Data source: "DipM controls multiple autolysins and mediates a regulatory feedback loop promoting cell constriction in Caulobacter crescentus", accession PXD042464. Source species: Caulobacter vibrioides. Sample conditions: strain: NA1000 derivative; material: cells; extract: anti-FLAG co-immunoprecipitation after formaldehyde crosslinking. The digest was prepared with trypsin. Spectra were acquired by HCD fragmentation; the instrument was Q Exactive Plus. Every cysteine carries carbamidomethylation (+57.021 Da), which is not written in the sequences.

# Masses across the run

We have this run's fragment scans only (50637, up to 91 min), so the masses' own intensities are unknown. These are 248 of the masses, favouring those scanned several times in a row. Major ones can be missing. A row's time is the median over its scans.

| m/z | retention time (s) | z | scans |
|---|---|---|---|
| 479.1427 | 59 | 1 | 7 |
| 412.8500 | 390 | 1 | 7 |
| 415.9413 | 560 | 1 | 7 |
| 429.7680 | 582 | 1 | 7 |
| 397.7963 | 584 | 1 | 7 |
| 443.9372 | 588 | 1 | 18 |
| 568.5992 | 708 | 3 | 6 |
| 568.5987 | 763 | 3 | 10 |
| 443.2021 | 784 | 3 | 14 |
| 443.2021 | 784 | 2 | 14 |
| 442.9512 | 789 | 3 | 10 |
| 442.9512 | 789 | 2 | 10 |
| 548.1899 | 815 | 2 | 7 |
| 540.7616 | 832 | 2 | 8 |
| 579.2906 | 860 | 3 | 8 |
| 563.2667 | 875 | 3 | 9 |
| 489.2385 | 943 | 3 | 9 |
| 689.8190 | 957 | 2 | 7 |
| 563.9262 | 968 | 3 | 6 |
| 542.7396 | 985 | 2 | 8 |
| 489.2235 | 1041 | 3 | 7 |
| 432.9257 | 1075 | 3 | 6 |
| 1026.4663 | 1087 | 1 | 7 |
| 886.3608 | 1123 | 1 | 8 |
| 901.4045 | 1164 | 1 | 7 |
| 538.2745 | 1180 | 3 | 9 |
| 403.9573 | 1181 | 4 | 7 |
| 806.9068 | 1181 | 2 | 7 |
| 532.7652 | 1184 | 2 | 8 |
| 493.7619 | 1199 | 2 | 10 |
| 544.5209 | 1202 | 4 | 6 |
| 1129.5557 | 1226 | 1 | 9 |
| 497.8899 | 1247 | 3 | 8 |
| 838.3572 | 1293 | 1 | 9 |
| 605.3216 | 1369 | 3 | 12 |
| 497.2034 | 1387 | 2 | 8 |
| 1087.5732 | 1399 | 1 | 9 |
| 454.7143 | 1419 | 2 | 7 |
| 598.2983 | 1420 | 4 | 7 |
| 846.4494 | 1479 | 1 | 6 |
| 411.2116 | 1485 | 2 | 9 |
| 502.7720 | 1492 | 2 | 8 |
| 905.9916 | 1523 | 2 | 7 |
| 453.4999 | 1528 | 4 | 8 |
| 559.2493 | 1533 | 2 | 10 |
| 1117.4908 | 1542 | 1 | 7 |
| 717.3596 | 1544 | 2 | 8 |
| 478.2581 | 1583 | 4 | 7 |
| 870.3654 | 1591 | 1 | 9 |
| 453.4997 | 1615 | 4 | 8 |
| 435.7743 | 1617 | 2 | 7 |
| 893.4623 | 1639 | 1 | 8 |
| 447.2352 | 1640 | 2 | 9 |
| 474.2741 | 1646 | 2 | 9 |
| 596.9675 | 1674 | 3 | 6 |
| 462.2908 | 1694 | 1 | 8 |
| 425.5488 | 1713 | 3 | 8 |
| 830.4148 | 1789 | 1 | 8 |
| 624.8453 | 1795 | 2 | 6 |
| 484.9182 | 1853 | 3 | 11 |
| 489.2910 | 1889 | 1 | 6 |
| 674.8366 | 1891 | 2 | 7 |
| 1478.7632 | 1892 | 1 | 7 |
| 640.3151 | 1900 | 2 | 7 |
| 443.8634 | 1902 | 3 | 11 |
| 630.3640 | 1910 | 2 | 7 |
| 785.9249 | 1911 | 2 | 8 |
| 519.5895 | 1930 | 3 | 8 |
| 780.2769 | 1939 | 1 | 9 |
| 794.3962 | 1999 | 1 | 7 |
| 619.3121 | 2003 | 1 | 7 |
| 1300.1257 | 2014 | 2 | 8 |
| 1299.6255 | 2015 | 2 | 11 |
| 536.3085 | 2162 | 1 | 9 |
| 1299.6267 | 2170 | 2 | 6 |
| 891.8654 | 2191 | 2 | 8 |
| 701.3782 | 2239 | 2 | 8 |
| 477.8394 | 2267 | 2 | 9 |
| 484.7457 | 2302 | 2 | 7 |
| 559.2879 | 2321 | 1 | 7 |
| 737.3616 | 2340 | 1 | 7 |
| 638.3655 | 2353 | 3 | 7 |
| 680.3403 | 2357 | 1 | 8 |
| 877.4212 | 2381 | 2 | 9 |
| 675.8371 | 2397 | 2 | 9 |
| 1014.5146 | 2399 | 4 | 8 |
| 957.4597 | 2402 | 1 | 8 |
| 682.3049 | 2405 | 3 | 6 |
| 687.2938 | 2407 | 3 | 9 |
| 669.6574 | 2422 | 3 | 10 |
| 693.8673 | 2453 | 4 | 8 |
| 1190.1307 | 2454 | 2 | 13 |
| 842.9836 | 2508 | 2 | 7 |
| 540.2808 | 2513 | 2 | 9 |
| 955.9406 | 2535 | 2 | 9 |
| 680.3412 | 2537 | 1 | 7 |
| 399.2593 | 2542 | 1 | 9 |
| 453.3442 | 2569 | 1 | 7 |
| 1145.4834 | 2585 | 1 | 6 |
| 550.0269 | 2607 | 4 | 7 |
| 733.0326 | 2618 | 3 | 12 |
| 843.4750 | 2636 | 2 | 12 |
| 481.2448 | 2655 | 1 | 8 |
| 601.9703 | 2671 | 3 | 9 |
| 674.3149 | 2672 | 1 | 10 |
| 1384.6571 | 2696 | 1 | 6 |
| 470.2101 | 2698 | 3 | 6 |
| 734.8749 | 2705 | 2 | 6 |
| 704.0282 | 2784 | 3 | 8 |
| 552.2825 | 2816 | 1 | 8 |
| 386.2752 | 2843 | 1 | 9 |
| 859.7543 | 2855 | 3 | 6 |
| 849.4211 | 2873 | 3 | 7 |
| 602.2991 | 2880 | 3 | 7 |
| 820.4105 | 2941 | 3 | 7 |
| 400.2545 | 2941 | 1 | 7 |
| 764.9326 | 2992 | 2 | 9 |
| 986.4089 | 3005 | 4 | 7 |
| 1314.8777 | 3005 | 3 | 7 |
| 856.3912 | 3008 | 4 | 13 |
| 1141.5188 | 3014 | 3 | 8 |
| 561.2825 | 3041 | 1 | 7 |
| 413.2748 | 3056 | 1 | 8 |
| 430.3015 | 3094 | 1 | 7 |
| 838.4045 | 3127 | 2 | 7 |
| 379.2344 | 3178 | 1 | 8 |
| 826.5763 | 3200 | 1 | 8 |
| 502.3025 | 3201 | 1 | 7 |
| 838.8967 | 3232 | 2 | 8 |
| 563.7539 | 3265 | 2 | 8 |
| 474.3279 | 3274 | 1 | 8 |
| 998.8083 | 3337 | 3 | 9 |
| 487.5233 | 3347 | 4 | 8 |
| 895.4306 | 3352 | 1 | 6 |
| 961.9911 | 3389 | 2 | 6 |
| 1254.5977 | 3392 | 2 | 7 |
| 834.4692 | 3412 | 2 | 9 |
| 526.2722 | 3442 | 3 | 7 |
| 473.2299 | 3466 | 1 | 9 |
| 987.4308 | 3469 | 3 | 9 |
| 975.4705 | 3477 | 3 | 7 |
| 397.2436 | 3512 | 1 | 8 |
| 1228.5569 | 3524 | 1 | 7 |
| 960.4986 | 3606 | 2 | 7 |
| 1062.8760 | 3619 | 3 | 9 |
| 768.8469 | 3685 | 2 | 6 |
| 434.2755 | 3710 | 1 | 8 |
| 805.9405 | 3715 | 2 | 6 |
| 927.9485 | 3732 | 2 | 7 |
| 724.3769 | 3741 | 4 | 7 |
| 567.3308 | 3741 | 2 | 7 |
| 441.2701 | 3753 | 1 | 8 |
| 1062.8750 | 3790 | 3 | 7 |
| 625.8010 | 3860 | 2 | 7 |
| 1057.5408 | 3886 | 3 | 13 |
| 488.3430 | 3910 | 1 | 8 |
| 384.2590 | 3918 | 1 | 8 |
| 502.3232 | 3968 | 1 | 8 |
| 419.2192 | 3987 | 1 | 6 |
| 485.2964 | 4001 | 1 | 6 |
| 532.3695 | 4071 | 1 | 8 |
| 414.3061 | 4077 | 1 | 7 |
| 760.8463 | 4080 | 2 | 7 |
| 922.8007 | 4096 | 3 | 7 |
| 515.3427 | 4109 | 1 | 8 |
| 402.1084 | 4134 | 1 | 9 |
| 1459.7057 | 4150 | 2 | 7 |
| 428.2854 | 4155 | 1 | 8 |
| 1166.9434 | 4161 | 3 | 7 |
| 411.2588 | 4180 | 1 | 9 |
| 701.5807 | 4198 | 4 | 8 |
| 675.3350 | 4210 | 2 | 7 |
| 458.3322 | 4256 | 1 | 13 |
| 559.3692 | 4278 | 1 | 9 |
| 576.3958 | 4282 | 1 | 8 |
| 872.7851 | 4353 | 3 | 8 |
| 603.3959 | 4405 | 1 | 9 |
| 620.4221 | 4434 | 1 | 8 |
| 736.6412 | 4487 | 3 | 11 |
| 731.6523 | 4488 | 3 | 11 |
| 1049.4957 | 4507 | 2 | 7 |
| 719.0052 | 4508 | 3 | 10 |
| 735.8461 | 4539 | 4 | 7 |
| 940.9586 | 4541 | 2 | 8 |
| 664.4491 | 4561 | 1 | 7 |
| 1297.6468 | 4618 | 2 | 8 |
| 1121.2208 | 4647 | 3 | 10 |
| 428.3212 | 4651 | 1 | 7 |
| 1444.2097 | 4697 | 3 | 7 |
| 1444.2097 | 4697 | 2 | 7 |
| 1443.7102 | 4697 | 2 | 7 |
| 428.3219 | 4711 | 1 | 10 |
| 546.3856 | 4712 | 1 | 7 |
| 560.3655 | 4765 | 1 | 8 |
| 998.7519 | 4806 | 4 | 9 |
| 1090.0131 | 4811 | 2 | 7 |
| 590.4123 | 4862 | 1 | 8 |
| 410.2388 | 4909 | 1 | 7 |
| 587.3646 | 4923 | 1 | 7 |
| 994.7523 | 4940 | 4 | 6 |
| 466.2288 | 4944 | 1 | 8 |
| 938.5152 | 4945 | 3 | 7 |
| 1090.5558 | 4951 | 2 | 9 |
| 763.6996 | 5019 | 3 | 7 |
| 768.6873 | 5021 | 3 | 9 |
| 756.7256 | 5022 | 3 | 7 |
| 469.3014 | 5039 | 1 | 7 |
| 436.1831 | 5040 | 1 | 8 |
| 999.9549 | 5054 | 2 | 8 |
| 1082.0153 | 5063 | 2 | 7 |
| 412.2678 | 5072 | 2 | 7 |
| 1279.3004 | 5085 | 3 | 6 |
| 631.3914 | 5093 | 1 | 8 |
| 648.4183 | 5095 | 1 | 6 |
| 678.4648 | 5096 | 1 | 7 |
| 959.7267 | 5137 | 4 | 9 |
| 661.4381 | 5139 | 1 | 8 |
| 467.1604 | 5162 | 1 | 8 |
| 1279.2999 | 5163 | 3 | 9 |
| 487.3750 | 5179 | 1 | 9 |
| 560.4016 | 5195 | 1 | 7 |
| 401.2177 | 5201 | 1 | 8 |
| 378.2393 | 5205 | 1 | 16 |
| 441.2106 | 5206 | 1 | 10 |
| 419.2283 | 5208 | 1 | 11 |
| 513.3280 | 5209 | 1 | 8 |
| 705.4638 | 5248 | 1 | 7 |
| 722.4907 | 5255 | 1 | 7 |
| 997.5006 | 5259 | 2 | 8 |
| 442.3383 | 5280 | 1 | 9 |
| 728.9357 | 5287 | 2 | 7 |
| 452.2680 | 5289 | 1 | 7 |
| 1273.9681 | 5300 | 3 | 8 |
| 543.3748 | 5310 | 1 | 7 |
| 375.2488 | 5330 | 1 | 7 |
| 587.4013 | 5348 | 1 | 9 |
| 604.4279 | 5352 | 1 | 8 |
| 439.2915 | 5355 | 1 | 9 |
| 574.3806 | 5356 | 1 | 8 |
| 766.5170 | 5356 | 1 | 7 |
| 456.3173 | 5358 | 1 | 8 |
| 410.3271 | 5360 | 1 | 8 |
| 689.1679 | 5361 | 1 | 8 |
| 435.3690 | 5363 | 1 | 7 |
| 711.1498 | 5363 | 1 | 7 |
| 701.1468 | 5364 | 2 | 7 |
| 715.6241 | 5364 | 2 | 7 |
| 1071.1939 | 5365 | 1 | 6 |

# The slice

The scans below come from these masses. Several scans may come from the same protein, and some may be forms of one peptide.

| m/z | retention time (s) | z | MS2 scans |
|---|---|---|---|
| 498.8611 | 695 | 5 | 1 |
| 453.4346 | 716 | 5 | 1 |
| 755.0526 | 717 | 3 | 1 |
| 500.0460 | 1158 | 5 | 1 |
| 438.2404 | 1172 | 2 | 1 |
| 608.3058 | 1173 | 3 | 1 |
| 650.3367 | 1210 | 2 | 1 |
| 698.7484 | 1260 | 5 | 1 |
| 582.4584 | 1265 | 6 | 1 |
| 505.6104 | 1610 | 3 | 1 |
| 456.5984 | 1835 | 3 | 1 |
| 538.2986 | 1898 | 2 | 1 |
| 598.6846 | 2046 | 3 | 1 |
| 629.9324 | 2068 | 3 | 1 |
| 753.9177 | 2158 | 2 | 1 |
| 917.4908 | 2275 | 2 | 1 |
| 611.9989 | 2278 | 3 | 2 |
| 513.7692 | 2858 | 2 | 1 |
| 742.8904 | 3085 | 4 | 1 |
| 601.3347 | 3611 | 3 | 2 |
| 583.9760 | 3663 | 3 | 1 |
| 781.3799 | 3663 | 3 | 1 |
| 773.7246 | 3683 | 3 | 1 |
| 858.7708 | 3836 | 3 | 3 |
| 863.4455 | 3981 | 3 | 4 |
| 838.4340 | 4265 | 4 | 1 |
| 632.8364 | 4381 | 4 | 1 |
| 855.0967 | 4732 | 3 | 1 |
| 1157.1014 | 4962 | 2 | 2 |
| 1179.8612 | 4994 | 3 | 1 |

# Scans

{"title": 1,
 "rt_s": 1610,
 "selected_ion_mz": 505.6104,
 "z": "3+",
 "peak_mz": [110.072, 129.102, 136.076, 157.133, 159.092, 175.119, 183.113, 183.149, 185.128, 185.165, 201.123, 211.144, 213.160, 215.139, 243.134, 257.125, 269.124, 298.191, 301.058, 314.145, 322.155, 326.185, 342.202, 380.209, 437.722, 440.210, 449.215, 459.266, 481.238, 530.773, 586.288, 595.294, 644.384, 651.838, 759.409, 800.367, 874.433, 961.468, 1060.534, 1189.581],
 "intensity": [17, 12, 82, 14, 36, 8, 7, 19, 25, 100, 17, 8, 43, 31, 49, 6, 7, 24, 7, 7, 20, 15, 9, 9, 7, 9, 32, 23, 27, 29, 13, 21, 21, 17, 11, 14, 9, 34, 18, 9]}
Fragment ions:
y(1) +R: 175.119
y(4) +GIN: 459.266
y(6) +GK: 644.384
y(7) +D: 759.409
y(7)++: 380.209
y(8) +D: 874.433
y(8)++: 437.722
y(9) +S: 961.468
y(9)++: 481.238
y(10) +V: 1060.534
y(10)++: 530.773
y(11) +E: 1189.581
y(11)++: 595.294
y(12)++ +I: 651.838
b(2) +IV: 213.160
y(11)-H2O++: 586.288
a(2): 185.165
int(IE-CO): 215.139
int(IE): 243.134
int(VIE): 342.202
Proposed peptide: IVIEVSDDGKGINR
Assignment confidence: very strong

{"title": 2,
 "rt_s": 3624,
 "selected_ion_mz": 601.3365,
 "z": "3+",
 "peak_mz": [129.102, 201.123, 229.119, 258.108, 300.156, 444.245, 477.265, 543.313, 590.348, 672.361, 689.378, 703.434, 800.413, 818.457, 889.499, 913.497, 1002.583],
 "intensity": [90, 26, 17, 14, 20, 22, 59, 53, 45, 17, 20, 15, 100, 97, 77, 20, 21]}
Fragment ions:
y(4): 477.265
y(5) +I: 590.348
y(6) +L: 703.434
y(7) +D: 818.457
y(8) +A: 889.499
y(9) +L: 1002.583
b(4): 444.245
b(5) +V: 543.313
b(6) +E: 672.361
b(7) +Q: 800.413
b(8) +L: 913.497
y(1)-H2O: 129.102
int(DL-CO): 201.123
int(DL): 229.119
int(EQ): 258.108
int(LAD): 300.156
Proposed peptide: KSDLVEQLADLIDSKK
Assignment confidence: very strong

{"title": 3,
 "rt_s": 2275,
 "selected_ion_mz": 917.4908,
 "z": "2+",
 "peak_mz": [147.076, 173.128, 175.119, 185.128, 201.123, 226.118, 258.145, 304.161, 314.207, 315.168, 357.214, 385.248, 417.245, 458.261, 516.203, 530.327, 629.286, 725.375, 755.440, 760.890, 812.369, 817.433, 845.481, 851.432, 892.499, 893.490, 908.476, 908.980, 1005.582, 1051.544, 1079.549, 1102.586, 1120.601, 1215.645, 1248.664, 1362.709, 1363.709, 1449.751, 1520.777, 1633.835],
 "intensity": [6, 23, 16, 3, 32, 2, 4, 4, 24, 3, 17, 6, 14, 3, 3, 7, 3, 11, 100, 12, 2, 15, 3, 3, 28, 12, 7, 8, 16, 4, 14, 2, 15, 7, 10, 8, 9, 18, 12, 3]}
Fragment ions:
y(1) +R: 175.119
y(2) +E: 304.161
y(3) +L: 417.245
y(4) +I: 530.327
y(6) +PQ: 755.440
y(7) +H: 892.499
y(8) +L: 1005.582
y(9) +D: 1120.601
y(10) +Q: 1248.664
y(11) +N: 1362.709
y(12) +S: 1449.751
y(12)++: 725.375
y(13) +A: 1520.777
y(13)++: 760.890
y(14)++ +L: 817.433
b(2) +SI: 201.123
b(3) +L: 314.207
b(4) +A: 385.248
b(10): 1079.549
y(9)-H2O: 1102.586
b(8)-NH3: 812.369
a(2): 173.128
a(10): 1051.544
parent-NH3++: 908.980
int(LA): 185.128
int(PQ): 226.118
y(11) 13C: 1363.709
Proposed peptide: SILASNQDLHPQILER
Assignment confidence: very strong

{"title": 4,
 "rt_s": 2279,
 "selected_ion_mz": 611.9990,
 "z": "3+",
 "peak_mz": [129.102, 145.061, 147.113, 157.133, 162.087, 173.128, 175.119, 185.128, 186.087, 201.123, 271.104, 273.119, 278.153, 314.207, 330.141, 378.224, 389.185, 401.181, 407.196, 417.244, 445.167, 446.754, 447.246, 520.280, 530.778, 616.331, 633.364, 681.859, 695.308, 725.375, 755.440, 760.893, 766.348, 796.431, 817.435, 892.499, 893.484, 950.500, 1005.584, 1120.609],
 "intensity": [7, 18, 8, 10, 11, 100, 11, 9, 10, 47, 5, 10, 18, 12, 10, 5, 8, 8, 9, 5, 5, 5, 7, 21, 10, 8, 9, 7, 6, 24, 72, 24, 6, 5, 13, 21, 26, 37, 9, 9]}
The same neutral mass as scan 3, in a different charge state and at about the same time. The peaks in common include scan 3's y(3), y(6), y(7), y(8), y(9), y(12)++, y(13)++ and y(14)++.
Fragment ions:
y(1) +R: 175.119
y(3) +LE: 417.244
y(6) +PQI: 755.440
y(6)++: 378.224
y(7) +H: 892.499
y(7)++: 446.754
y(8) +L: 1005.584
y(9) +D: 1120.609
y(11)++ +NQ: 681.859
y(12)++ +S: 725.375
y(13)++ +A: 760.893
y(14)++ +L: 817.435
b(2) +SI: 201.123
b(3) +L: 314.207
a(2): 173.128
int(LA-CO): 157.133
int(LA): 185.128
int(SNQD): 445.167
Proposed peptide: SILASNQDLHPQILER
Assignment confidence: very strong
Looks chimeric with: SGQGPYILEMK [z=2] - b(2) 145.061, y(1) 147.113, b(3) 273.119, y(2) 278.153, b(4) 330.141, y(3) 407.196, y(4) 520.280, y(5) 633.364, y(6) 796.431, y(7) 893.484, y(8) 950.500

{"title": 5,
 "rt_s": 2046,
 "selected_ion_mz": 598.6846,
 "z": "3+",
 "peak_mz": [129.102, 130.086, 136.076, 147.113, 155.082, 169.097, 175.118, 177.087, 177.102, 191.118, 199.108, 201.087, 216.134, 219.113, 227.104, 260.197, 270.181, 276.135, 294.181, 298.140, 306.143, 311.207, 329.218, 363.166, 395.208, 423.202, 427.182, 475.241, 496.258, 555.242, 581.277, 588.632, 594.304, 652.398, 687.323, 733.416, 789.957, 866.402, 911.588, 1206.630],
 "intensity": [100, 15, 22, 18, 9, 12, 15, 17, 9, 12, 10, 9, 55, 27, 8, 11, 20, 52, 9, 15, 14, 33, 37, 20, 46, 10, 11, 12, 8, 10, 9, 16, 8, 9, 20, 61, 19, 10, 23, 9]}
Fragment ions:
y(1) +K: 147.113
y(2) +I: 260.197
y(8): 911.588
y(13)++: 733.416
y(14)++ +L: 789.957
b(2) +SK: 216.134
b(3) +L: 329.218
y(1)-H2O: 129.102
y(1)-NH3: 130.086
b(2)-NH3: 199.108
b(3)-H2O: 311.207
int(PAE): 298.140
int(PAEE): 427.182
int(PAEEQ): 555.242
int(PKIAEL): 652.398
Proposed peptide: SKLPAEEQPKIAELIK
Assignment confidence: strong

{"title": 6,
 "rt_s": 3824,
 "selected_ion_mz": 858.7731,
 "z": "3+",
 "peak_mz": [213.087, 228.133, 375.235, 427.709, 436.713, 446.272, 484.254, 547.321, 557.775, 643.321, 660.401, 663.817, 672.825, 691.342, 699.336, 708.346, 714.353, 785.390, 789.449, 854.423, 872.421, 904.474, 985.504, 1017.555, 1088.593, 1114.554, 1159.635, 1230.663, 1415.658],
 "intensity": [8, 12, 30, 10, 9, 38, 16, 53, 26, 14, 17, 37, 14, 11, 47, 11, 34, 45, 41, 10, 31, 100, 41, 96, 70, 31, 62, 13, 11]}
Fragment ions:
y(3) +TVR: 375.235
y(4) +A: 446.272
y(5) +T: 547.321
y(6) +L: 660.401
y(7) +E: 789.449
y(8) +D: 904.474
y(9) +L: 1017.555
y(10) +A: 1088.593
y(11) +A: 1159.635
y(12) +A: 1230.663
b(5): 643.321
b(6) +A: 714.353
b(7) +A: 785.390
b(8) +S: 872.421
b(8)++: 436.713
b(9) +L: 985.504
b(10) +E: 1114.554
b(10)++: 557.775
b(12)++ +ET: 672.825
b(13) +A: 1415.658
b(13)++: 708.346
b(8)-H2O: 854.423
b(8)-H2O++: 427.709
b(9)-H2O++: 484.254
b(12)-H2O++: 663.817
b(13)-H2O++: 699.336
Proposed peptide: RTEQQAASLEETAAALDELTATVR
Assignment confidence: very strong

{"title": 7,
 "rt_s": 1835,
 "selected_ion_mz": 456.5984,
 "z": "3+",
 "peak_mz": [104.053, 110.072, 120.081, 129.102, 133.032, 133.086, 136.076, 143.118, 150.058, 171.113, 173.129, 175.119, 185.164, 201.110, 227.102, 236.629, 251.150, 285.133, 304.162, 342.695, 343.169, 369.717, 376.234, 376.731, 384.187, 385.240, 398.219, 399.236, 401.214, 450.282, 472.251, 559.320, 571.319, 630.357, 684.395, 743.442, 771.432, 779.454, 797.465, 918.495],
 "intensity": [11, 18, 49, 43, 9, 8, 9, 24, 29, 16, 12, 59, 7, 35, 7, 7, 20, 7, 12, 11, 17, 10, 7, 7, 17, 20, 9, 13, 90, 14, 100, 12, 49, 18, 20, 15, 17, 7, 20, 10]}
Fragment ions:
y(1) +R: 175.119
y(2) +E: 304.162
y(3) +P: 401.214
y(3)++: 201.110
y(4) +A: 472.251
y(4)++: 236.629
y(5) +V: 571.319
y(7) +SL: 771.432
y(8) +F: 918.495
b(4): 450.282
b(6)++ +FS: 342.695
b(7) +L: 797.465
b(7)++: 399.236
y(3)-NH3: 384.187
b(7)-H2O: 779.454
parent++: 684.395
int(VA-CO): 143.118
int(VA): 171.113
int(PE): 227.102
int(LH): 251.150
int(HF): 285.133
int(LHF): 398.219
H immonium: 110.072
F immonium: 120.081
Proposed peptide: AKLHFSLVAPER
Assignment confidence: very strong

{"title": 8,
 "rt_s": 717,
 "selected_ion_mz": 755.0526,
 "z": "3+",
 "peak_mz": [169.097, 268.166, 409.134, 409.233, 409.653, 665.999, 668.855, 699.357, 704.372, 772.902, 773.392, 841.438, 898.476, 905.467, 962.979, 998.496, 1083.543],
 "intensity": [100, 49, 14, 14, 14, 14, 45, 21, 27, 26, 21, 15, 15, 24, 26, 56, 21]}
Fragment ions:
y(8): 898.476
y(12)++: 668.855
y(13)++ +A: 704.372
y(14)++ +H: 772.902
y(15)++ +H: 841.438
y(17)++ +AG: 905.467
y(18)++ +D: 962.979
y(19)++ +A: 998.496
y(19)+++: 665.999
y(21)++ +AV: 1083.543
b(2) +PA: 169.097
b(3) +V: 268.166
Proposed peptide: PAVADAGHHAPARNPVAEQQAR
Assignment confidence: strong

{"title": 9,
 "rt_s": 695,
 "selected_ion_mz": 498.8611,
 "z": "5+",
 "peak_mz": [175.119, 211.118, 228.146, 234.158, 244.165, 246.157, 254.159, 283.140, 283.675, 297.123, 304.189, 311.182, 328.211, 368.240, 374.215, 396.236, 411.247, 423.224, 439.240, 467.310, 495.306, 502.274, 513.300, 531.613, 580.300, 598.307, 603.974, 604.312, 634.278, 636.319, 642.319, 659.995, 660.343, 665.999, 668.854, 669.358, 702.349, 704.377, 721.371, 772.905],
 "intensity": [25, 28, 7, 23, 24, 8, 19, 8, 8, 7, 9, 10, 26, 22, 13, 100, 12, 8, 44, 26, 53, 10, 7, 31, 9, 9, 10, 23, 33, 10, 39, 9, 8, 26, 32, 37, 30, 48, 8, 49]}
Relative to scan 8, this peptide measures about 227.13 Da heavier. The peaks in common include scan 8's y(12)++, y(13)++, y(14)++ and y(19)+++. Shifted by that mass: that scan's b(2) to 396.236 (b(4) here), b(3) to 495.306 (b(5) here).
Fragment ions:
y(1) +R: 175.119
y(2) +A: 246.157
y(3) +Q: 374.215
y(4) +Q: 502.274
y(6) +AE: 702.349
y(12)++: 668.854
y(13)++ +A: 704.377
y(14)++ +H: 772.905
y(16)+++ +GH: 580.300
y(17)+++ +A: 603.974
y(18)+++ +D: 642.319
y(19)+++ +A: 665.999
b(2) +AR: 228.146
b(4) +PA: 396.236
b(5) +V: 495.306
b(6)++ +A: 283.675
b(16)+++: 531.613
y(12)-NH3++: 660.343
b(2)-NH3: 211.118
a(4): 368.240
a(5): 467.310
int(PARN): 439.240
y(12)++ 13C: 669.358
Proposed peptide: ARPAVADAGHHAPARNPVAEQQAR
Assignment confidence: very strong

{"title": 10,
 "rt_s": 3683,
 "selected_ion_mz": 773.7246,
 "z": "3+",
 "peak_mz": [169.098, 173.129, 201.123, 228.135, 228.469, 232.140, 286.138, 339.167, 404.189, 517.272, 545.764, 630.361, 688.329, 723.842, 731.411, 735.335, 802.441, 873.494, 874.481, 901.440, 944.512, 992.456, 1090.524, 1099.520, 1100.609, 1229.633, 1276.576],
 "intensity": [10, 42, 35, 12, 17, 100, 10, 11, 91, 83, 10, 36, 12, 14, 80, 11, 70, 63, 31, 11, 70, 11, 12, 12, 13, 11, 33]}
Fragment ions:
y(2) +GR: 232.140
y(4) +GD: 404.189
y(5) +L: 517.272
y(6) +I: 630.361
y(7) +T: 731.411
y(8) +A: 802.441
y(9) +A: 873.494
y(10) +A: 944.512
y(12) +GV: 1100.609
y(13) +E: 1229.633
b(2) +SL: 201.123
b(6): 735.335
b(9) +QQV: 1090.524
b(11) +EG: 1276.576
a(2): 173.129
int(QV): 228.135
int(VEG): 286.138
Proposed peptide: SLEQNYQQVEGVAAATILGDGR
Assignment confidence: very strong

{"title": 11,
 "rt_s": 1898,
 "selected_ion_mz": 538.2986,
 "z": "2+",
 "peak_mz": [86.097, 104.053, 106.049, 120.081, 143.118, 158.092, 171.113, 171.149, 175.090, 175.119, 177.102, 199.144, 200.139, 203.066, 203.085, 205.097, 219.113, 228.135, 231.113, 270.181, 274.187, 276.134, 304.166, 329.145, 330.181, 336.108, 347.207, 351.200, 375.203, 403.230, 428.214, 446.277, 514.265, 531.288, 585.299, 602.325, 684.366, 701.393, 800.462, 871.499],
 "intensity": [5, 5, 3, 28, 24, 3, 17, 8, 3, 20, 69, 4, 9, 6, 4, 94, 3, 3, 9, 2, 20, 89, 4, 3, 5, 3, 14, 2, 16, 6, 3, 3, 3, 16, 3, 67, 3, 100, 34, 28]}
Fragment ions:
y(1) +R: 175.119
y(2) +V: 274.187
y(3) +E: 403.230
y(4) +Q: 531.288
y(5) +A: 602.325
y(6) +V: 701.393
y(6)++: 351.200
y(7) +V: 800.462
y(8) +A: 871.499
b(2) +GF: 205.097
b(3) +A: 276.134
b(4) +V: 375.203
y(1)-NH3: 158.092
y(4)-NH3: 514.265
y(5)-NH3: 585.299
y(6)-NH3: 684.366
a(2): 177.102
a(4): 347.207
int(AV-CO): 143.118
int(AV): 171.113
int(VV-CO): 171.149
int(VV): 199.144
int(FA): 219.113
int(AVV): 270.181
int(AQE): 329.145
int(VAQE): 428.214
F immonium: 120.081
Proposed peptide: GFAVVAQEVR
Assignment confidence: very strong

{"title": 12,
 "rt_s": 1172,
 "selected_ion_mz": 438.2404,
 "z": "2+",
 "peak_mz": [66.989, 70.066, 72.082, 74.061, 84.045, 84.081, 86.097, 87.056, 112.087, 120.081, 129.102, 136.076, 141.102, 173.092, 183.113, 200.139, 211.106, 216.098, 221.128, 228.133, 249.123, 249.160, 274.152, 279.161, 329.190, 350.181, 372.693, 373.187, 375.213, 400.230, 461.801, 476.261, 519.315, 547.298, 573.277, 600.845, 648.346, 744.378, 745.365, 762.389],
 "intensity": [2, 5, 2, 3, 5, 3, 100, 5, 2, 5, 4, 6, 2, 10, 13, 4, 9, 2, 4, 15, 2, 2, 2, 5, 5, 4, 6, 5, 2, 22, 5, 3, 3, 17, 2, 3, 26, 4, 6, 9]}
Fragment ions:
y(2) +PG: 173.092
y(3) +R: 329.190
y(4) +A: 400.230
y(5)++ +F: 274.152
y(6) +T: 648.346
y(7) +N: 762.389
b(2) +LN: 228.133
y(7)-H2O: 744.378
y(7)-NH3: 745.365
y(7)-H2O++: 372.693
y(7)-NH3++: 373.187
b(2)-NH3: 211.106
a(2): 200.139
int(NT): 216.098
int(TF-CO): 221.128
int(TF): 249.123
int(FAR): 375.213
int(TFAR): 476.261
P immonium: 70.066
T immonium: 74.061
L/I immonium: 86.097
N immonium: 87.056
R-NH3 immonium: 112.087
F immonium: 120.081
Proposed peptide: LNTFARPG
Assignment confidence: very strong

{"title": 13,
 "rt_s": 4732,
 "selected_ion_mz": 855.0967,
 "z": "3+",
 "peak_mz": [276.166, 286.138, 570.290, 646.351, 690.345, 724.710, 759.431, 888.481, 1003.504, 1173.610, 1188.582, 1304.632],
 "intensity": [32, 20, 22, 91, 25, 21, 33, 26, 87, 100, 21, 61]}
Fragment ions:
y(2) +TR: 276.166
y(5) +EQL: 646.351
y(6) +L: 759.431
y(7) +E: 888.481
y(8) +D: 1003.504
y(10) +GL: 1173.610
b(3) +VGE: 286.138
b(7): 690.345
b(12): 1188.582
int(PSSNLA): 570.290
Proposed peptide: VGEYGIAPSSNLAMGLDELEQLTR
Assignment confidence: strong

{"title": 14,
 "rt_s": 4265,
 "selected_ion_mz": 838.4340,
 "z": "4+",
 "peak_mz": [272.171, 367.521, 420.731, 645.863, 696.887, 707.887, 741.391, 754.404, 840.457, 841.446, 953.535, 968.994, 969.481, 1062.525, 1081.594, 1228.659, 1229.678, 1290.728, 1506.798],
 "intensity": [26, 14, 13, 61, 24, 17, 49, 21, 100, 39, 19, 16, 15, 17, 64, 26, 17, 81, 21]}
Fragment ions:
y(2) +PR: 272.171
y(12): 1290.728
y(12)++: 645.863
y(14) +DT: 1506.798
y(18)++: 968.994
b(7): 741.391
b(8) +V: 840.457
b(8)++: 420.731
b(9) +L: 953.535
b(10) +Q: 1081.594
b(11) +F: 1228.659
b(12)++ +W: 707.887
Proposed peptide: SRVETPAVLQFWGMELDTPAAEHSSLILPR
Assignment confidence: strong

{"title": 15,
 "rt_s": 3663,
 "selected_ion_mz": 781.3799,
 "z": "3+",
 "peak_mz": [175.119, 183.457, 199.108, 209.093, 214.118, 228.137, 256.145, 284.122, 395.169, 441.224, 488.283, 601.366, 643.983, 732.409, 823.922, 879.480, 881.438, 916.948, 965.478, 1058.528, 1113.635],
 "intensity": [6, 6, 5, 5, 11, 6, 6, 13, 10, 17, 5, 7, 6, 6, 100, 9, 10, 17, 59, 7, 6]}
Fragment ions:
y(1) +R: 175.119
y(4) +EAL: 488.283
y(5) +L: 601.366
y(6) +M: 732.409
y(7) +F: 879.480
y(14)++: 823.922
y(15)++ +D: 881.438
y(16)++ +A: 916.948
y(17)++ +P: 965.478
y(18)++ +W: 1058.528
b(2)-H2O: 209.093
b(3)-H2O: 395.169
a(2): 199.108
int(PAD): 284.122
Proposed peptide: EPWPADPARDQEAFMLEALR
Assignment confidence: very strong

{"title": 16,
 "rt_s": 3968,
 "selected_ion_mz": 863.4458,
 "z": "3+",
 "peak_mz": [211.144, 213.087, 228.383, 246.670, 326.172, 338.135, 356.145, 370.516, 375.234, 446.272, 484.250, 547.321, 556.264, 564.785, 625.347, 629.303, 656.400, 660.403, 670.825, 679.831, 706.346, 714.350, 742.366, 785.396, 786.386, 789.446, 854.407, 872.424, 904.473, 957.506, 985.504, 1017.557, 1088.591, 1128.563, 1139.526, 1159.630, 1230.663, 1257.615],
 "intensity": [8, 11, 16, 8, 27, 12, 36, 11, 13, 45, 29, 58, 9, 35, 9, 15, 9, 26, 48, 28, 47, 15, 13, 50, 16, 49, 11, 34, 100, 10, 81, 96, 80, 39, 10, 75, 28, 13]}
Compared with scan 6, this peptide measures about 14.02 Da heavier. The peaks in common include scan 6's y(5), y(6), y(7), y(8), y(9), y(10), y(11) and y(12). Moved by the same mass, divided by the ion's charge: that scan's b(10) to 1128.563, b(10)++ to 564.785, b(12)++ to 679.831.
Fragment ions:
y(3) +TVR: 375.234
y(4) +A: 446.272
y(5) +T: 547.321
y(6) +L: 660.403
y(7) +E: 789.446
y(8) +D: 904.473
y(9) +L: 1017.557
y(10) +A: 1088.591
y(11) +A: 1159.630
y(12) +A: 1230.663
b(6): 714.350
b(7) +A: 785.396
b(8) +S: 872.424
b(9) +L: 985.504
b(10) +E[Methyl]: 1128.563
b(10)++: 564.785
b(11) +E: 1257.615
b(11)++: 629.303
b(12)++ +T: 679.831
b(15)++ +AAA: 786.386
b(8)-H2O: 854.407
b(9)-H2O++: 484.250
b(12)-H2O++: 670.825
b(13)-H2O++: 706.346
a(9): 957.506
Proposed peptide: RTEQQAASLE[Methyl]ETAAALDELTATVR
Assignment confidence: strong

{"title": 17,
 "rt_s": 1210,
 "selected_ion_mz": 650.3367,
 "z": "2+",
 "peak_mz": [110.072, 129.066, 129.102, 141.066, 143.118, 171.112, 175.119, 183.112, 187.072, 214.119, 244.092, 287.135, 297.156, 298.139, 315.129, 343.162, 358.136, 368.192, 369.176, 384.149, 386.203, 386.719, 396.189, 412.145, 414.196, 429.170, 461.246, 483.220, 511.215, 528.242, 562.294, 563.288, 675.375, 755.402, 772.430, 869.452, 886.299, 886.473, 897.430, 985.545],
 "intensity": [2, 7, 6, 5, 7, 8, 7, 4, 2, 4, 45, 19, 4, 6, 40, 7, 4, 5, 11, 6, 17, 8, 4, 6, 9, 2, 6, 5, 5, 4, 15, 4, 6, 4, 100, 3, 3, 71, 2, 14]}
Fragment ions:
y(1) +R: 175.119
y(4) +TNA: 461.246
y(5) +T: 562.294
y(6) +I: 675.375
y(7) +P: 772.430
y(7)++: 386.719
y(8) +N: 886.473
y(9) +V: 985.545
b(2) +AG: 129.066
b(3) +D: 244.092
b(4) +A: 315.129
b(5) +V: 414.196
b(6) +N: 528.242
y(7)-NH3: 755.402
y(8)-NH3: 869.452
b(5)-H2O: 396.189
b(6)-NH3: 511.215
a(4): 287.135
a(5): 386.203
int(AV-CO): 143.118
int(AV): 171.112
int(DA): 187.072
int(VN): 214.119
int(GDAV): 343.162
Proposed peptide: AGDAVNPITTNAR
Assignment confidence: very strong

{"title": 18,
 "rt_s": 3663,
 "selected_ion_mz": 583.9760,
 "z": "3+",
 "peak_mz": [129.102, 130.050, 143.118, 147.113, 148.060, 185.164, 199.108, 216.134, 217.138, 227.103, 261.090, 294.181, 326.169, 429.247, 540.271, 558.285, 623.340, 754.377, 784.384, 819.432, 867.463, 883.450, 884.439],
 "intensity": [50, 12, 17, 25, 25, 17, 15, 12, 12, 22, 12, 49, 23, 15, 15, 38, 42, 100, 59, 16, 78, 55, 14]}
Fragment ions:
y(1) +K: 147.113
y(2) +F: 294.181
y(5) +ESL: 623.340
y(6) +M: 754.377
y(7) +L: 867.463
b(2) +SK: 216.134
b(4) +NV: 429.247
b(5) +E: 558.285
b(7) +PE: 784.384
b(8) +V: 883.450
y(1)-H2O: 129.102
b(2)-NH3: 199.108
int(EP): 227.103
int(ME): 261.090
int(VEP): 326.169
Proposed peptide: SKNVEPEVLMESLFK
Assignment confidence: very strong

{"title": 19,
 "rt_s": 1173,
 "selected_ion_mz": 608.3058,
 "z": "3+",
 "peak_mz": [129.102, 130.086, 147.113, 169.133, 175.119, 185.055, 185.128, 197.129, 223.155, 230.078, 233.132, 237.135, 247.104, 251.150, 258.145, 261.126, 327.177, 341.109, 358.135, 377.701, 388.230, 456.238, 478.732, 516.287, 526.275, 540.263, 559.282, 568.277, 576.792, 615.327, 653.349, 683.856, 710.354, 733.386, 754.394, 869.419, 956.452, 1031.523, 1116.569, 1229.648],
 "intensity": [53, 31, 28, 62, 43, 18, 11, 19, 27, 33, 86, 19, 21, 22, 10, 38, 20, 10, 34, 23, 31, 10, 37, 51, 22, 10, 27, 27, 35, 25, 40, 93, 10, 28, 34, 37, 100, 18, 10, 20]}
Fragment ions:
y(1) +K: 147.113
y(9): 1116.569
y(10) +L: 1229.648
y(10)++: 615.327
y(11)++ +H: 683.856
y(12)++ +V: 733.386
b(2) +DN: 230.078
b(3) +Q: 358.135
b(12)++: 710.354
y(1)-H2O: 129.102
y(1)-NH3: 130.086
y(2)-H2O: 258.145
b(3)-NH3: 341.109
Proposed peptide: DNQVHLEQLRADQEK
Assignment confidence: very strong

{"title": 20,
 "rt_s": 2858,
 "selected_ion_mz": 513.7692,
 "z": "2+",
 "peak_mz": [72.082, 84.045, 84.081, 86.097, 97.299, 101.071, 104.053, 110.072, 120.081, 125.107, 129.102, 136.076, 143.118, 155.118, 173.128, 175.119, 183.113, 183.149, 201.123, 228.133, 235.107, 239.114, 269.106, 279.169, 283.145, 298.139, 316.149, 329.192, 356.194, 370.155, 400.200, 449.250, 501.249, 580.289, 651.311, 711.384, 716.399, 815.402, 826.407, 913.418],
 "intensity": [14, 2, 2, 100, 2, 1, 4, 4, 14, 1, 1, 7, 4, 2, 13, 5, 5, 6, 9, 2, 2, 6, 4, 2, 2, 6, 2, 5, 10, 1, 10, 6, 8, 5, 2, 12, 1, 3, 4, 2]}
Fragment ions:
y(3) +HML: 400.200
y(4) +T: 501.249
y(6) +PI: 711.384
y(6)++: 356.194
y(7) +D: 826.407
b(2) +LS: 201.123
b(3) +D: 316.149
b(2)-H2O: 183.113
b(3)-H2O: 298.139
a(2): 173.128
int(TH): 239.114
int(HM): 269.106
int(THM): 370.155
int(PITH): 449.250
int(PITHM): 580.289
L/I immonium: 86.097
M immonium: 104.053
H immonium: 110.072
Proposed peptide: LSDPITHML
Assignment confidence: strong

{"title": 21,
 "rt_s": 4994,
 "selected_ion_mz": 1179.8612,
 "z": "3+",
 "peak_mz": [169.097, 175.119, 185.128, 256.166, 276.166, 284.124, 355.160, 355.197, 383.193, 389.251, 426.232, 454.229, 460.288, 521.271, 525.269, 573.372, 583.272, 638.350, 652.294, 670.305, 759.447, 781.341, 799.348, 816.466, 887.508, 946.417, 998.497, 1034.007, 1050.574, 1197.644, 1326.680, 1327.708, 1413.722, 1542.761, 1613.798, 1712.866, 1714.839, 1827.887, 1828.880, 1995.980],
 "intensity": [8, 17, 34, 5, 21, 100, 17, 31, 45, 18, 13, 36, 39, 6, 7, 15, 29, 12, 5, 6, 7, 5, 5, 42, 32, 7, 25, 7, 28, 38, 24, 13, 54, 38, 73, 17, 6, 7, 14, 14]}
Fragment ions: -
Proposed peptide: no reliable match

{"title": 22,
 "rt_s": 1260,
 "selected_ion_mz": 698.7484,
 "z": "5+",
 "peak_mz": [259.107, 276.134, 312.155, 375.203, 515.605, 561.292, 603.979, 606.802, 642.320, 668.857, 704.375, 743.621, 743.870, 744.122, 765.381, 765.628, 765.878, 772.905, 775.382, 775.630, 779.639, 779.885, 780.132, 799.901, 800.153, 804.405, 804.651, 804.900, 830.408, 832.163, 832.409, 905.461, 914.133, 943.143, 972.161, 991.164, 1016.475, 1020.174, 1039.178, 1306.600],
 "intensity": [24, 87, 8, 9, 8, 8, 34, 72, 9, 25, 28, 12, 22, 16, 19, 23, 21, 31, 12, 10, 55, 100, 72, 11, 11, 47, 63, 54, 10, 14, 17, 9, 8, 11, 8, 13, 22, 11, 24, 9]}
Against scan 9, the neutral mass is about 999.44 Da heavier. The peaks in common include scan 9's y(12)++, y(13)++, y(14)++, y(17)+++ and y(18)+++.
Fragment ions:
y(12)++: 668.857
y(13)++ +A: 704.375
y(14)++ +H: 772.905
y(14)+++: 515.605
y(15)+++ +H: 561.292
y(17)++ +AG: 905.461
y(17)+++: 603.979
y(18)+++ +D: 642.320
y(26)+++: 914.133
y(27)+++ +S: 943.143
y(28)+++ +S: 972.161
y(29)+++ +G: 991.164
y(30)+++ +S: 1020.174
y(31)+++ +G: 1039.178
b(2) +FQ: 276.134
b(3) +V: 375.203
b(2)-NH3: 259.107
Proposed peptide: FQVGSGSSSYARPAVADAGHHAPARNPVAEQQAR
Assignment confidence: strong

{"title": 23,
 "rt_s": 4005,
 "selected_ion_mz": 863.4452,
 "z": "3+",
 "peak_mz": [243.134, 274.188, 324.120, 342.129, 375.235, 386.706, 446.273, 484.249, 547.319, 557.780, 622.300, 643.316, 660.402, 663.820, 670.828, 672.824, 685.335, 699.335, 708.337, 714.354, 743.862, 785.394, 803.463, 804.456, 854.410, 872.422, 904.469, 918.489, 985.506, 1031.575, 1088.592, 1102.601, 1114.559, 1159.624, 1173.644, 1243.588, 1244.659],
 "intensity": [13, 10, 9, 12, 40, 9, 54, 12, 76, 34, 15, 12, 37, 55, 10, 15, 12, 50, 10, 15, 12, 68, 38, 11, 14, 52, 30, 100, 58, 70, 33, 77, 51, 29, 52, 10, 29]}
The same precursor as scan 16. A modification may sit on another residue here, which would move the fragments between the two sites. Recurring here: that scan's b(6), b(7), b(8), b(9), y(3), y(4), y(5) and y(6).
Fragment ions:
y(2) +VR: 274.188
y(3) +T: 375.235
y(4) +A: 446.273
y(5) +T: 547.319
y(6) +L: 660.402
y(7) +E[Methyl]: 803.463
y(8) +D: 918.489
y(9) +L: 1031.575
y(10) +A: 1102.601
y(11) +A: 1173.644
b(5): 643.316
b(6) +A: 714.354
b(7) +A: 785.394
b(8) +S: 872.422
b(9) +L: 985.506
b(10) +E: 1114.559
b(10)++: 557.780
b(11) +E: 1243.588
b(11)++: 622.300
b(12)++ +T: 672.824
b(13)++ +A: 708.337
b(14)++ +A: 743.862
b(8)-H2O: 854.410
b(9)-H2O++: 484.249
b(12)-H2O++: 663.820
b(13)-H2O++: 699.335
int(LE): 243.134
Proposed peptide: RTEQQAASLEETAAALDE[Methyl]LTATVR
Assignment confidence: strong

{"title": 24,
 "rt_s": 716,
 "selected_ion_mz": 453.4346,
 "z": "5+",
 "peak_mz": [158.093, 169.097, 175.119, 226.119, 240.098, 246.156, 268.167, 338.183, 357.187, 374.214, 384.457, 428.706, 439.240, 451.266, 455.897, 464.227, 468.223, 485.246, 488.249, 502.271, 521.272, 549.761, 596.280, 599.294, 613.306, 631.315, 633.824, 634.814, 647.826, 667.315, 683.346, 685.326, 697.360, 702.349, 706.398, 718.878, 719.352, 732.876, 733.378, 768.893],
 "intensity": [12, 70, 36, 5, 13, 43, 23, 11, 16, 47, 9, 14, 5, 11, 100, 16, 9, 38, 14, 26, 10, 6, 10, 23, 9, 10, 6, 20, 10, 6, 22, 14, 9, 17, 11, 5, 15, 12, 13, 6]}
Compared with scan 9, the neutral mass is about 227.13 Da lighter. Shared peaks include that scan's y(1), y(2), y(3), y(4) and y(6). Moved by the same mass, divided by the ion's charge: scan 9's b(5) to 268.167 (b(3) here), b(16)+++ to 455.897 (b(14)+++ here).
Fragment ions:
y(1) +R: 175.119
y(2) +A: 246.156
y(3) +Q: 374.214
y(4) +Q: 502.271
y(5) +E: 631.315
y(6) +A: 702.349
b(2) +PA: 169.097
b(3) +V: 268.167
b(8): 719.352
b(9)++ +H: 428.706
b(10)++ +A: 464.227
b(14)++: 683.346
b(14)+++: 455.897
b(15)+++ +P: 488.249
b(16)+++ +V: 521.272
y(1)-NH3: 158.093
y(3)-NH3: 357.187
y(4)-NH3: 485.246
y(5)-H2O: 613.306
y(6)-NH3: 685.326
int(PARN): 439.240
Proposed peptide: PAVADAGHHAPARNPVAEQQAR
Assignment confidence: very strong

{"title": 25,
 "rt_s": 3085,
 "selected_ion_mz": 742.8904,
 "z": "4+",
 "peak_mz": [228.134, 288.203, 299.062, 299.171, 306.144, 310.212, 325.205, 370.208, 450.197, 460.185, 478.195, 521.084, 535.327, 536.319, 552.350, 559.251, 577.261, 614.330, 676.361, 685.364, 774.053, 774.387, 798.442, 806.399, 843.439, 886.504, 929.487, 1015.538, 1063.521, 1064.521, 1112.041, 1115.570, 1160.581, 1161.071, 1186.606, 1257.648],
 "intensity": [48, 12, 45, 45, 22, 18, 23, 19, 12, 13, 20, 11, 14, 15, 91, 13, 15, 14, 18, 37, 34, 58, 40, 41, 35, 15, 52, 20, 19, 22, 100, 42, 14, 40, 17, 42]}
Fragment ions:
y(6): 676.361
y(8) +PL: 886.504
y(9) +E: 1015.538
y(20)++: 1063.521
y(21)++ +P: 1112.041
y(22)++ +P: 1160.581
y(22)+++: 774.053
y(23)+++ +P: 806.399
b(5): 552.350
b(6)++ +P: 325.205
b(5)-NH3: 535.327
int(PVL): 310.212
y(22)+++ 13C: 774.387
Proposed peptide: NKPVLPPPGGPDDGDRILDEPLTEALSR
Assignment confidence: strong
Looks chimeric with: VQAAWMLANPDLR [z=2] - b(2) 228.134, y(2) 288.203, b(3) 299.171, b(4) 370.208, y(6) 685.364, y(7) 798.442, y(8) 929.487, y(9) 1115.570, y(10) 1186.606, y(11) 1257.648

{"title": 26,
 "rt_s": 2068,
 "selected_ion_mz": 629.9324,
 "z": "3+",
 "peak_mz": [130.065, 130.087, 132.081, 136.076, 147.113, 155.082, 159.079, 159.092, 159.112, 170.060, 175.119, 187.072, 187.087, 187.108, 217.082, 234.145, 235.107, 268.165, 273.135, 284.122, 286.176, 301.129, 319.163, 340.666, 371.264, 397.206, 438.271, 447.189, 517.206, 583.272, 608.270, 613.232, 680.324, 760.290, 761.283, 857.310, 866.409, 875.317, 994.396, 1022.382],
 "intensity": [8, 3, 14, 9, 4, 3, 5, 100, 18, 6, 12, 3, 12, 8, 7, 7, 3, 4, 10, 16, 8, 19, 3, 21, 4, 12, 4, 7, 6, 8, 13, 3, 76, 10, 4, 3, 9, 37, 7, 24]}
Fragment ions:
y(1) +K: 147.113
y(2) +S: 234.145
y(3) +Y: 397.206
y(5) +GE: 583.272
y(6) +P: 680.324
y(6)++: 340.666
y(7) +W: 866.409
b(2) +HY: 301.129
b(4) +TD: 517.206
b(7) +GGE: 760.290
b(8) +D: 875.317
b(9) +F: 1022.382
y(1)-NH3: 130.087
b(6)-H2O: 613.232
b(8)-H2O: 857.310
a(2): 273.135
a(9): 994.396
int(PG): 155.082
int(GE): 187.072
int(TD): 217.082
int(PGE): 284.122
int(PGEY): 447.189
Y immonium: 136.076
W immonium: 159.092
Proposed peptide: HYTDGGEDFWPGEYSK
Assignment confidence: very strong

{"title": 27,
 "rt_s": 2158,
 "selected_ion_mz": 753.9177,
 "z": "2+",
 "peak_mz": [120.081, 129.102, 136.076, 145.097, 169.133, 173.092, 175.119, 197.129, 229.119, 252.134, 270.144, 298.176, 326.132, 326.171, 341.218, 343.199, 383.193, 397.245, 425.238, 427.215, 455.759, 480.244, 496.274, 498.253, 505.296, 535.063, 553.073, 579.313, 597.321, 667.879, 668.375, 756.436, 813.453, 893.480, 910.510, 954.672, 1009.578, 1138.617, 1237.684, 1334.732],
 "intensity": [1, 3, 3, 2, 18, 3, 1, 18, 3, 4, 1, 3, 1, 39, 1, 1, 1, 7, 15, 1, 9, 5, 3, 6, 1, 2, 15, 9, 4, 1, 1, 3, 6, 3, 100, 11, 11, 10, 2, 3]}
Fragment ions:
y(1) +R: 175.119
y(7): 756.436
y(8) +G: 813.453
y(9) +P: 910.510
y(9)++: 455.759
y(10) +V: 1009.578
y(10)++: 505.296
y(11) +E: 1138.617
y(12) +V: 1237.684
y(13) +P: 1334.732
y(13)++: 667.879
b(2) +AT: 173.092
b(3) +P: 270.144
b(5) +VE: 498.253
b(6) +V: 597.321
y(9)-NH3: 893.480
b(3)-H2O: 252.134
b(5)-H2O: 480.244
b(6)-H2O: 579.313
a(2): 145.097
int(PV-CO): 169.133
int(PV): 197.129
int(VE): 229.119
int(TPV): 298.176
int(PVE): 326.171
int(EVPG): 383.193
int(PVEV): 425.238
int(TPVE): 427.215
y(13)++ 13C: 668.375
Proposed peptide: ATPVEVPGPGQSVIR
Assignment confidence: very strong

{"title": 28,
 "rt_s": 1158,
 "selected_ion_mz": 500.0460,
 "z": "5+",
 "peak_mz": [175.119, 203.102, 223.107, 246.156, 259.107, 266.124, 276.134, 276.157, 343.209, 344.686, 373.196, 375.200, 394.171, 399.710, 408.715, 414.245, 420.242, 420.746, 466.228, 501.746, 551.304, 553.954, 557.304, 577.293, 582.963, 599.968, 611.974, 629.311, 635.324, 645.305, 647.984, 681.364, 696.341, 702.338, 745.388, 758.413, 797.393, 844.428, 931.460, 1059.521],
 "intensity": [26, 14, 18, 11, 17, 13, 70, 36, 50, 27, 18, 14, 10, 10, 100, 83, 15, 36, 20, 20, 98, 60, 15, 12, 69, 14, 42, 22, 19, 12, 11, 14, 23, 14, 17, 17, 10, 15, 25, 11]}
Against scan 22, this peptide measures about 993.51 Da lighter. Recurring here: scan 22's b(2) and b(3). Moved by the same mass, divided by the ion's charge: scan 22's y(14)++ to 276.157 (y(5)++ here), y(17)++ to 408.715 (y(8)++ here), y(26)+++ to 582.963 (y(17)+++ here), y(27)+++ to 611.974 (y(18)+++ here).
Fragment ions:
y(1) +R: 175.119
y(2) +A: 246.156
y(3) +P: 343.209
y(4) +A: 414.245
y(5) +H: 551.304
y(5)++: 276.157
y(6)++ +H: 344.686
y(7) +G: 745.388
y(7)++: 373.196
y(8)++ +A: 408.715
y(9)++ +D: 466.228
y(10)++ +A: 501.746
y(13)++ +PAV: 635.324
y(16)+++ +YAR: 553.954
y(17)+++ +S: 582.963
y(18)+++ +S: 611.974
b(2) +FQ: 276.134
b(3) +V: 375.200
b(2)-NH3: 259.107
int(AGH): 266.124
Proposed peptide: FQVGSGSSSYARPAVADAGHHAPAR
Assignment confidence: strong

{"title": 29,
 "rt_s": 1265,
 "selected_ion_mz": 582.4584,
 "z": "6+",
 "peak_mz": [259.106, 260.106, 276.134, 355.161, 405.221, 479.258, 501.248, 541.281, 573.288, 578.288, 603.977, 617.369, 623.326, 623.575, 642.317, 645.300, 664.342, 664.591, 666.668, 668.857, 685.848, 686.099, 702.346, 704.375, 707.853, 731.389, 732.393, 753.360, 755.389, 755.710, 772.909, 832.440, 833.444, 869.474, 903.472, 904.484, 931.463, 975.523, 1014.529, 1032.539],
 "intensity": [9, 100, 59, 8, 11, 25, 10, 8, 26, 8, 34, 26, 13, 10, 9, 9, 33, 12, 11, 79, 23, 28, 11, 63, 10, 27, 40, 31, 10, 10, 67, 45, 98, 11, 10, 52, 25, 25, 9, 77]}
The same neutral mass as scan 22, in a different charge state and at about the same time. Recurring here: that scan's b(2), y(12)++, y(13)++, y(14)++, y(17)+++ and y(18)+++.
Fragment ions:
y(6): 702.346
y(12)++: 668.857
y(13)++ +A: 704.375
y(14)++ +H: 772.909
y(17)+++ +AGH: 603.977
y(18)+++ +D: 642.317
b(2) +FQ: 276.134
b(2)-NH3: 259.106
b(5)-H2O: 501.248
b(7)-H2O: 645.300
Proposed peptide: FQVGSGSSSYARPAVADAGHHAPARNPVAEQQAR
Assignment confidence: weak
Looks chimeric with: MGAATDGAEIVK [z=2] - b(3) 260.106, y(7) 731.389, y(8) 832.440, y(9) 903.472

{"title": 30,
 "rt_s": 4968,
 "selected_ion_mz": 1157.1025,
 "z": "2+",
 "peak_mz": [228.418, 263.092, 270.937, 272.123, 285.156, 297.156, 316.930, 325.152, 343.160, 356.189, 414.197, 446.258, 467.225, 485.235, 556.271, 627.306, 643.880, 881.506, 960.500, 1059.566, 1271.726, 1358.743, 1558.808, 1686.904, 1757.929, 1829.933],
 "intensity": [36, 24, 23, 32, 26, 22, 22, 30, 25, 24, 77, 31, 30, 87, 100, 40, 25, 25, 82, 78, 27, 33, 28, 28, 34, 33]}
Fragment ions:
y(4): 446.258
y(9): 960.500
y(10) +V: 1059.566
y(12) +LV: 1271.726
y(13) +S: 1358.743
y(15) +EA: 1558.808
y(16) +Q: 1686.904
y(17) +A: 1757.929
b(3) +EAA: 272.123
b(4) +A: 343.160
b(5) +A: 414.197
b(6) +A: 485.235
b(7) +A: 556.271
b(8) +A: 627.306
b(4)-H2O: 325.152
b(6)-H2O: 467.225
int(AAAA): 285.156
Proposed peptide: EAAAAAAAQEASLVVSNLAEGLEK
Assignment confidence: very strong

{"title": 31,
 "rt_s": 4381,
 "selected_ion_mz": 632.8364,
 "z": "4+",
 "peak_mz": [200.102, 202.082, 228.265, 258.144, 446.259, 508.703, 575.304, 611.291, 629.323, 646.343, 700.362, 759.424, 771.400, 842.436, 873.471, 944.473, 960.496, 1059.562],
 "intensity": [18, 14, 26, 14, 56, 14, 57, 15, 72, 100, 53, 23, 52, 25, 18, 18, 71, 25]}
Relative to scan 30, this peptide measures about 215.13 Da heavier. Shared peaks include scan 30's y(4), y(9) and y(10). Shifted by that mass: scan 30's b(5) to 629.323 (b(7) here), b(6) to 700.362 (b(8) here), b(7) to 771.400 (b(9) here), b(8) to 842.436 (b(10) here).
Fragment ions:
y(4): 446.259
y(5) +E: 575.304
y(6) +A: 646.343
y(7) +L: 759.424
y(8) +N: 873.471
y(9) +S: 960.496
y(10) +V: 1059.562
b(7): 629.323
b(8) +A: 700.362
b(9) +A: 771.400
b(10) +A: 842.436
y(2)-H2O: 258.144
int(AQ): 200.102
int(SN): 202.082
Proposed peptide: SKEAAAAAAAQEASLVVSNLAEGLEK
Assignment confidence: strong

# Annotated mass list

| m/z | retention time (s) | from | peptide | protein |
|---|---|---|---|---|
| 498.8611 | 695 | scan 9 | ARPAVADAGHHAPARNPVAEQQAR | mcpA |
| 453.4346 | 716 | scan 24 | PAVADAGHHAPARNPVAEQQAR | mcpA |
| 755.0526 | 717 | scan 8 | PAVADAGHHAPARNPVAEQQAR | mcpA |
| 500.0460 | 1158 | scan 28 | FQVGSGSSSYARPAVADAGHHAPAR | mcpA |
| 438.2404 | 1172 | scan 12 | LNTFARPG | mcpA |
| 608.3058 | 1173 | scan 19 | DNQVHLEQLRADQEK | mcpA |
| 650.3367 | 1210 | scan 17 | AGDAVNPITTNAR | Phosphoesterase (A0A0H3C7I9) |
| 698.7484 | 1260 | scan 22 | FQVGSGSSSYARPAVADAGHHAPARNPVAEQQAR | mcpA |
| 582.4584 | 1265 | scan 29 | FQVGSGSSSYARPAVADAGHHAPARNPVAEQQAR (uncertain) | mcpA, if the peptide is right |
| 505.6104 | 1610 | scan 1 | IVIEVSDDGKGINR | cheAI |
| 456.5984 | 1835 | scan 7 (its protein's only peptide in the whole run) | AKLHFSLVAPER | atpC (rests on one peptide) |
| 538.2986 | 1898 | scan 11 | GFAVVAQEVR | mcpA |
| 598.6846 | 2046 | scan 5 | SKLPAEEQPKIAELIK | mcpA |
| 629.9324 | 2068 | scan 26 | HYTDGGEDFWPGEYSK | Phosphoesterase (A0A0H3C7I9) |
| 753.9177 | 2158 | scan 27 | ATPVEVPGPGQSVIR | cheAI |
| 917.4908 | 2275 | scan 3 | SILASNQDLHPQILER | suhB |
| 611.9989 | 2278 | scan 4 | SILASNQDLHPQILER | suhB |
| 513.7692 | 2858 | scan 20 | LSDPITHML | cheAI |
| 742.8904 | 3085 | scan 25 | NKPVLPPPGGPDDGDRILDEPLTEALSR | parC |
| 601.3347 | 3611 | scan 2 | KSDLVEQLADLIDSKK | parC |
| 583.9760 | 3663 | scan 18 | SKNVEPEVLMESLFK | parC |
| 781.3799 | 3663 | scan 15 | EPWPADPARDQEAFMLEALR | Phosphoesterase (A0A0H3C7I9) |
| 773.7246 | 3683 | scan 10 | SLEQNYQQVEGVAAATILGDGR | cheAI |
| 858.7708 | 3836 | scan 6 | RTEQQAASLEETAAALDELTATVR | mcpA |
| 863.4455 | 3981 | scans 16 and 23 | RTEQQAASLE[Methyl]ETAAALDELTATVR | mcpA |
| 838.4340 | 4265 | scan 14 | SRVETPAVLQFWGMELDTPAAEHSSLILPR | Phosphoesterase (A0A0H3C7I9) |
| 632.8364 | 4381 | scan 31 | SKEAAAAAAAQEASLVVSNLAEGLEK | mcpA |
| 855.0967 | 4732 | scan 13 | VGEYGIAPSSNLAMGLDELEQLTR | cheAI |
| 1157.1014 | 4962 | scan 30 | EAAAAAAAQEASLVVSNLAEGLEK | mcpA |
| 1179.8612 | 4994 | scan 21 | unassigned | - |

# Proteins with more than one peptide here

- Scans 1, 10, 13, 20 and 27: 5 peptides of Chemotaxis protein CheA (cheAI, A0A0H3C5E9). These scans cover residues 349-363, 390-413, 468-476, 512-525 and 709-730 of its 762 residues.
- Scans 2, 18 and 25: 3 peptides of DNA topoisomerase 4 subunit A (parC, O54478). These scans cover residues 2-29, 280-295 and 318-332 of its 759 residues.
- Scans 5, 6, 8, 9, 11, 12, 16, 19, 22, 23, 24, 28, 30 and 31: 11 peptides of Chemoreceptor McpA (mcpA, Q00986). These scans cover residues 111-126, 262-276, 287-312, 375-398, 476-485 and 596-637 of its 657 residues. Scan 29 may belong here too.
- Scans 14, 15, 17 and 26: 4 peptides of Phosphoesterase (CCNA_01190, A0A0H3C7I9). These scans cover residues 89-101, 136-165, 184-203 and 318-333 of its 509 residues.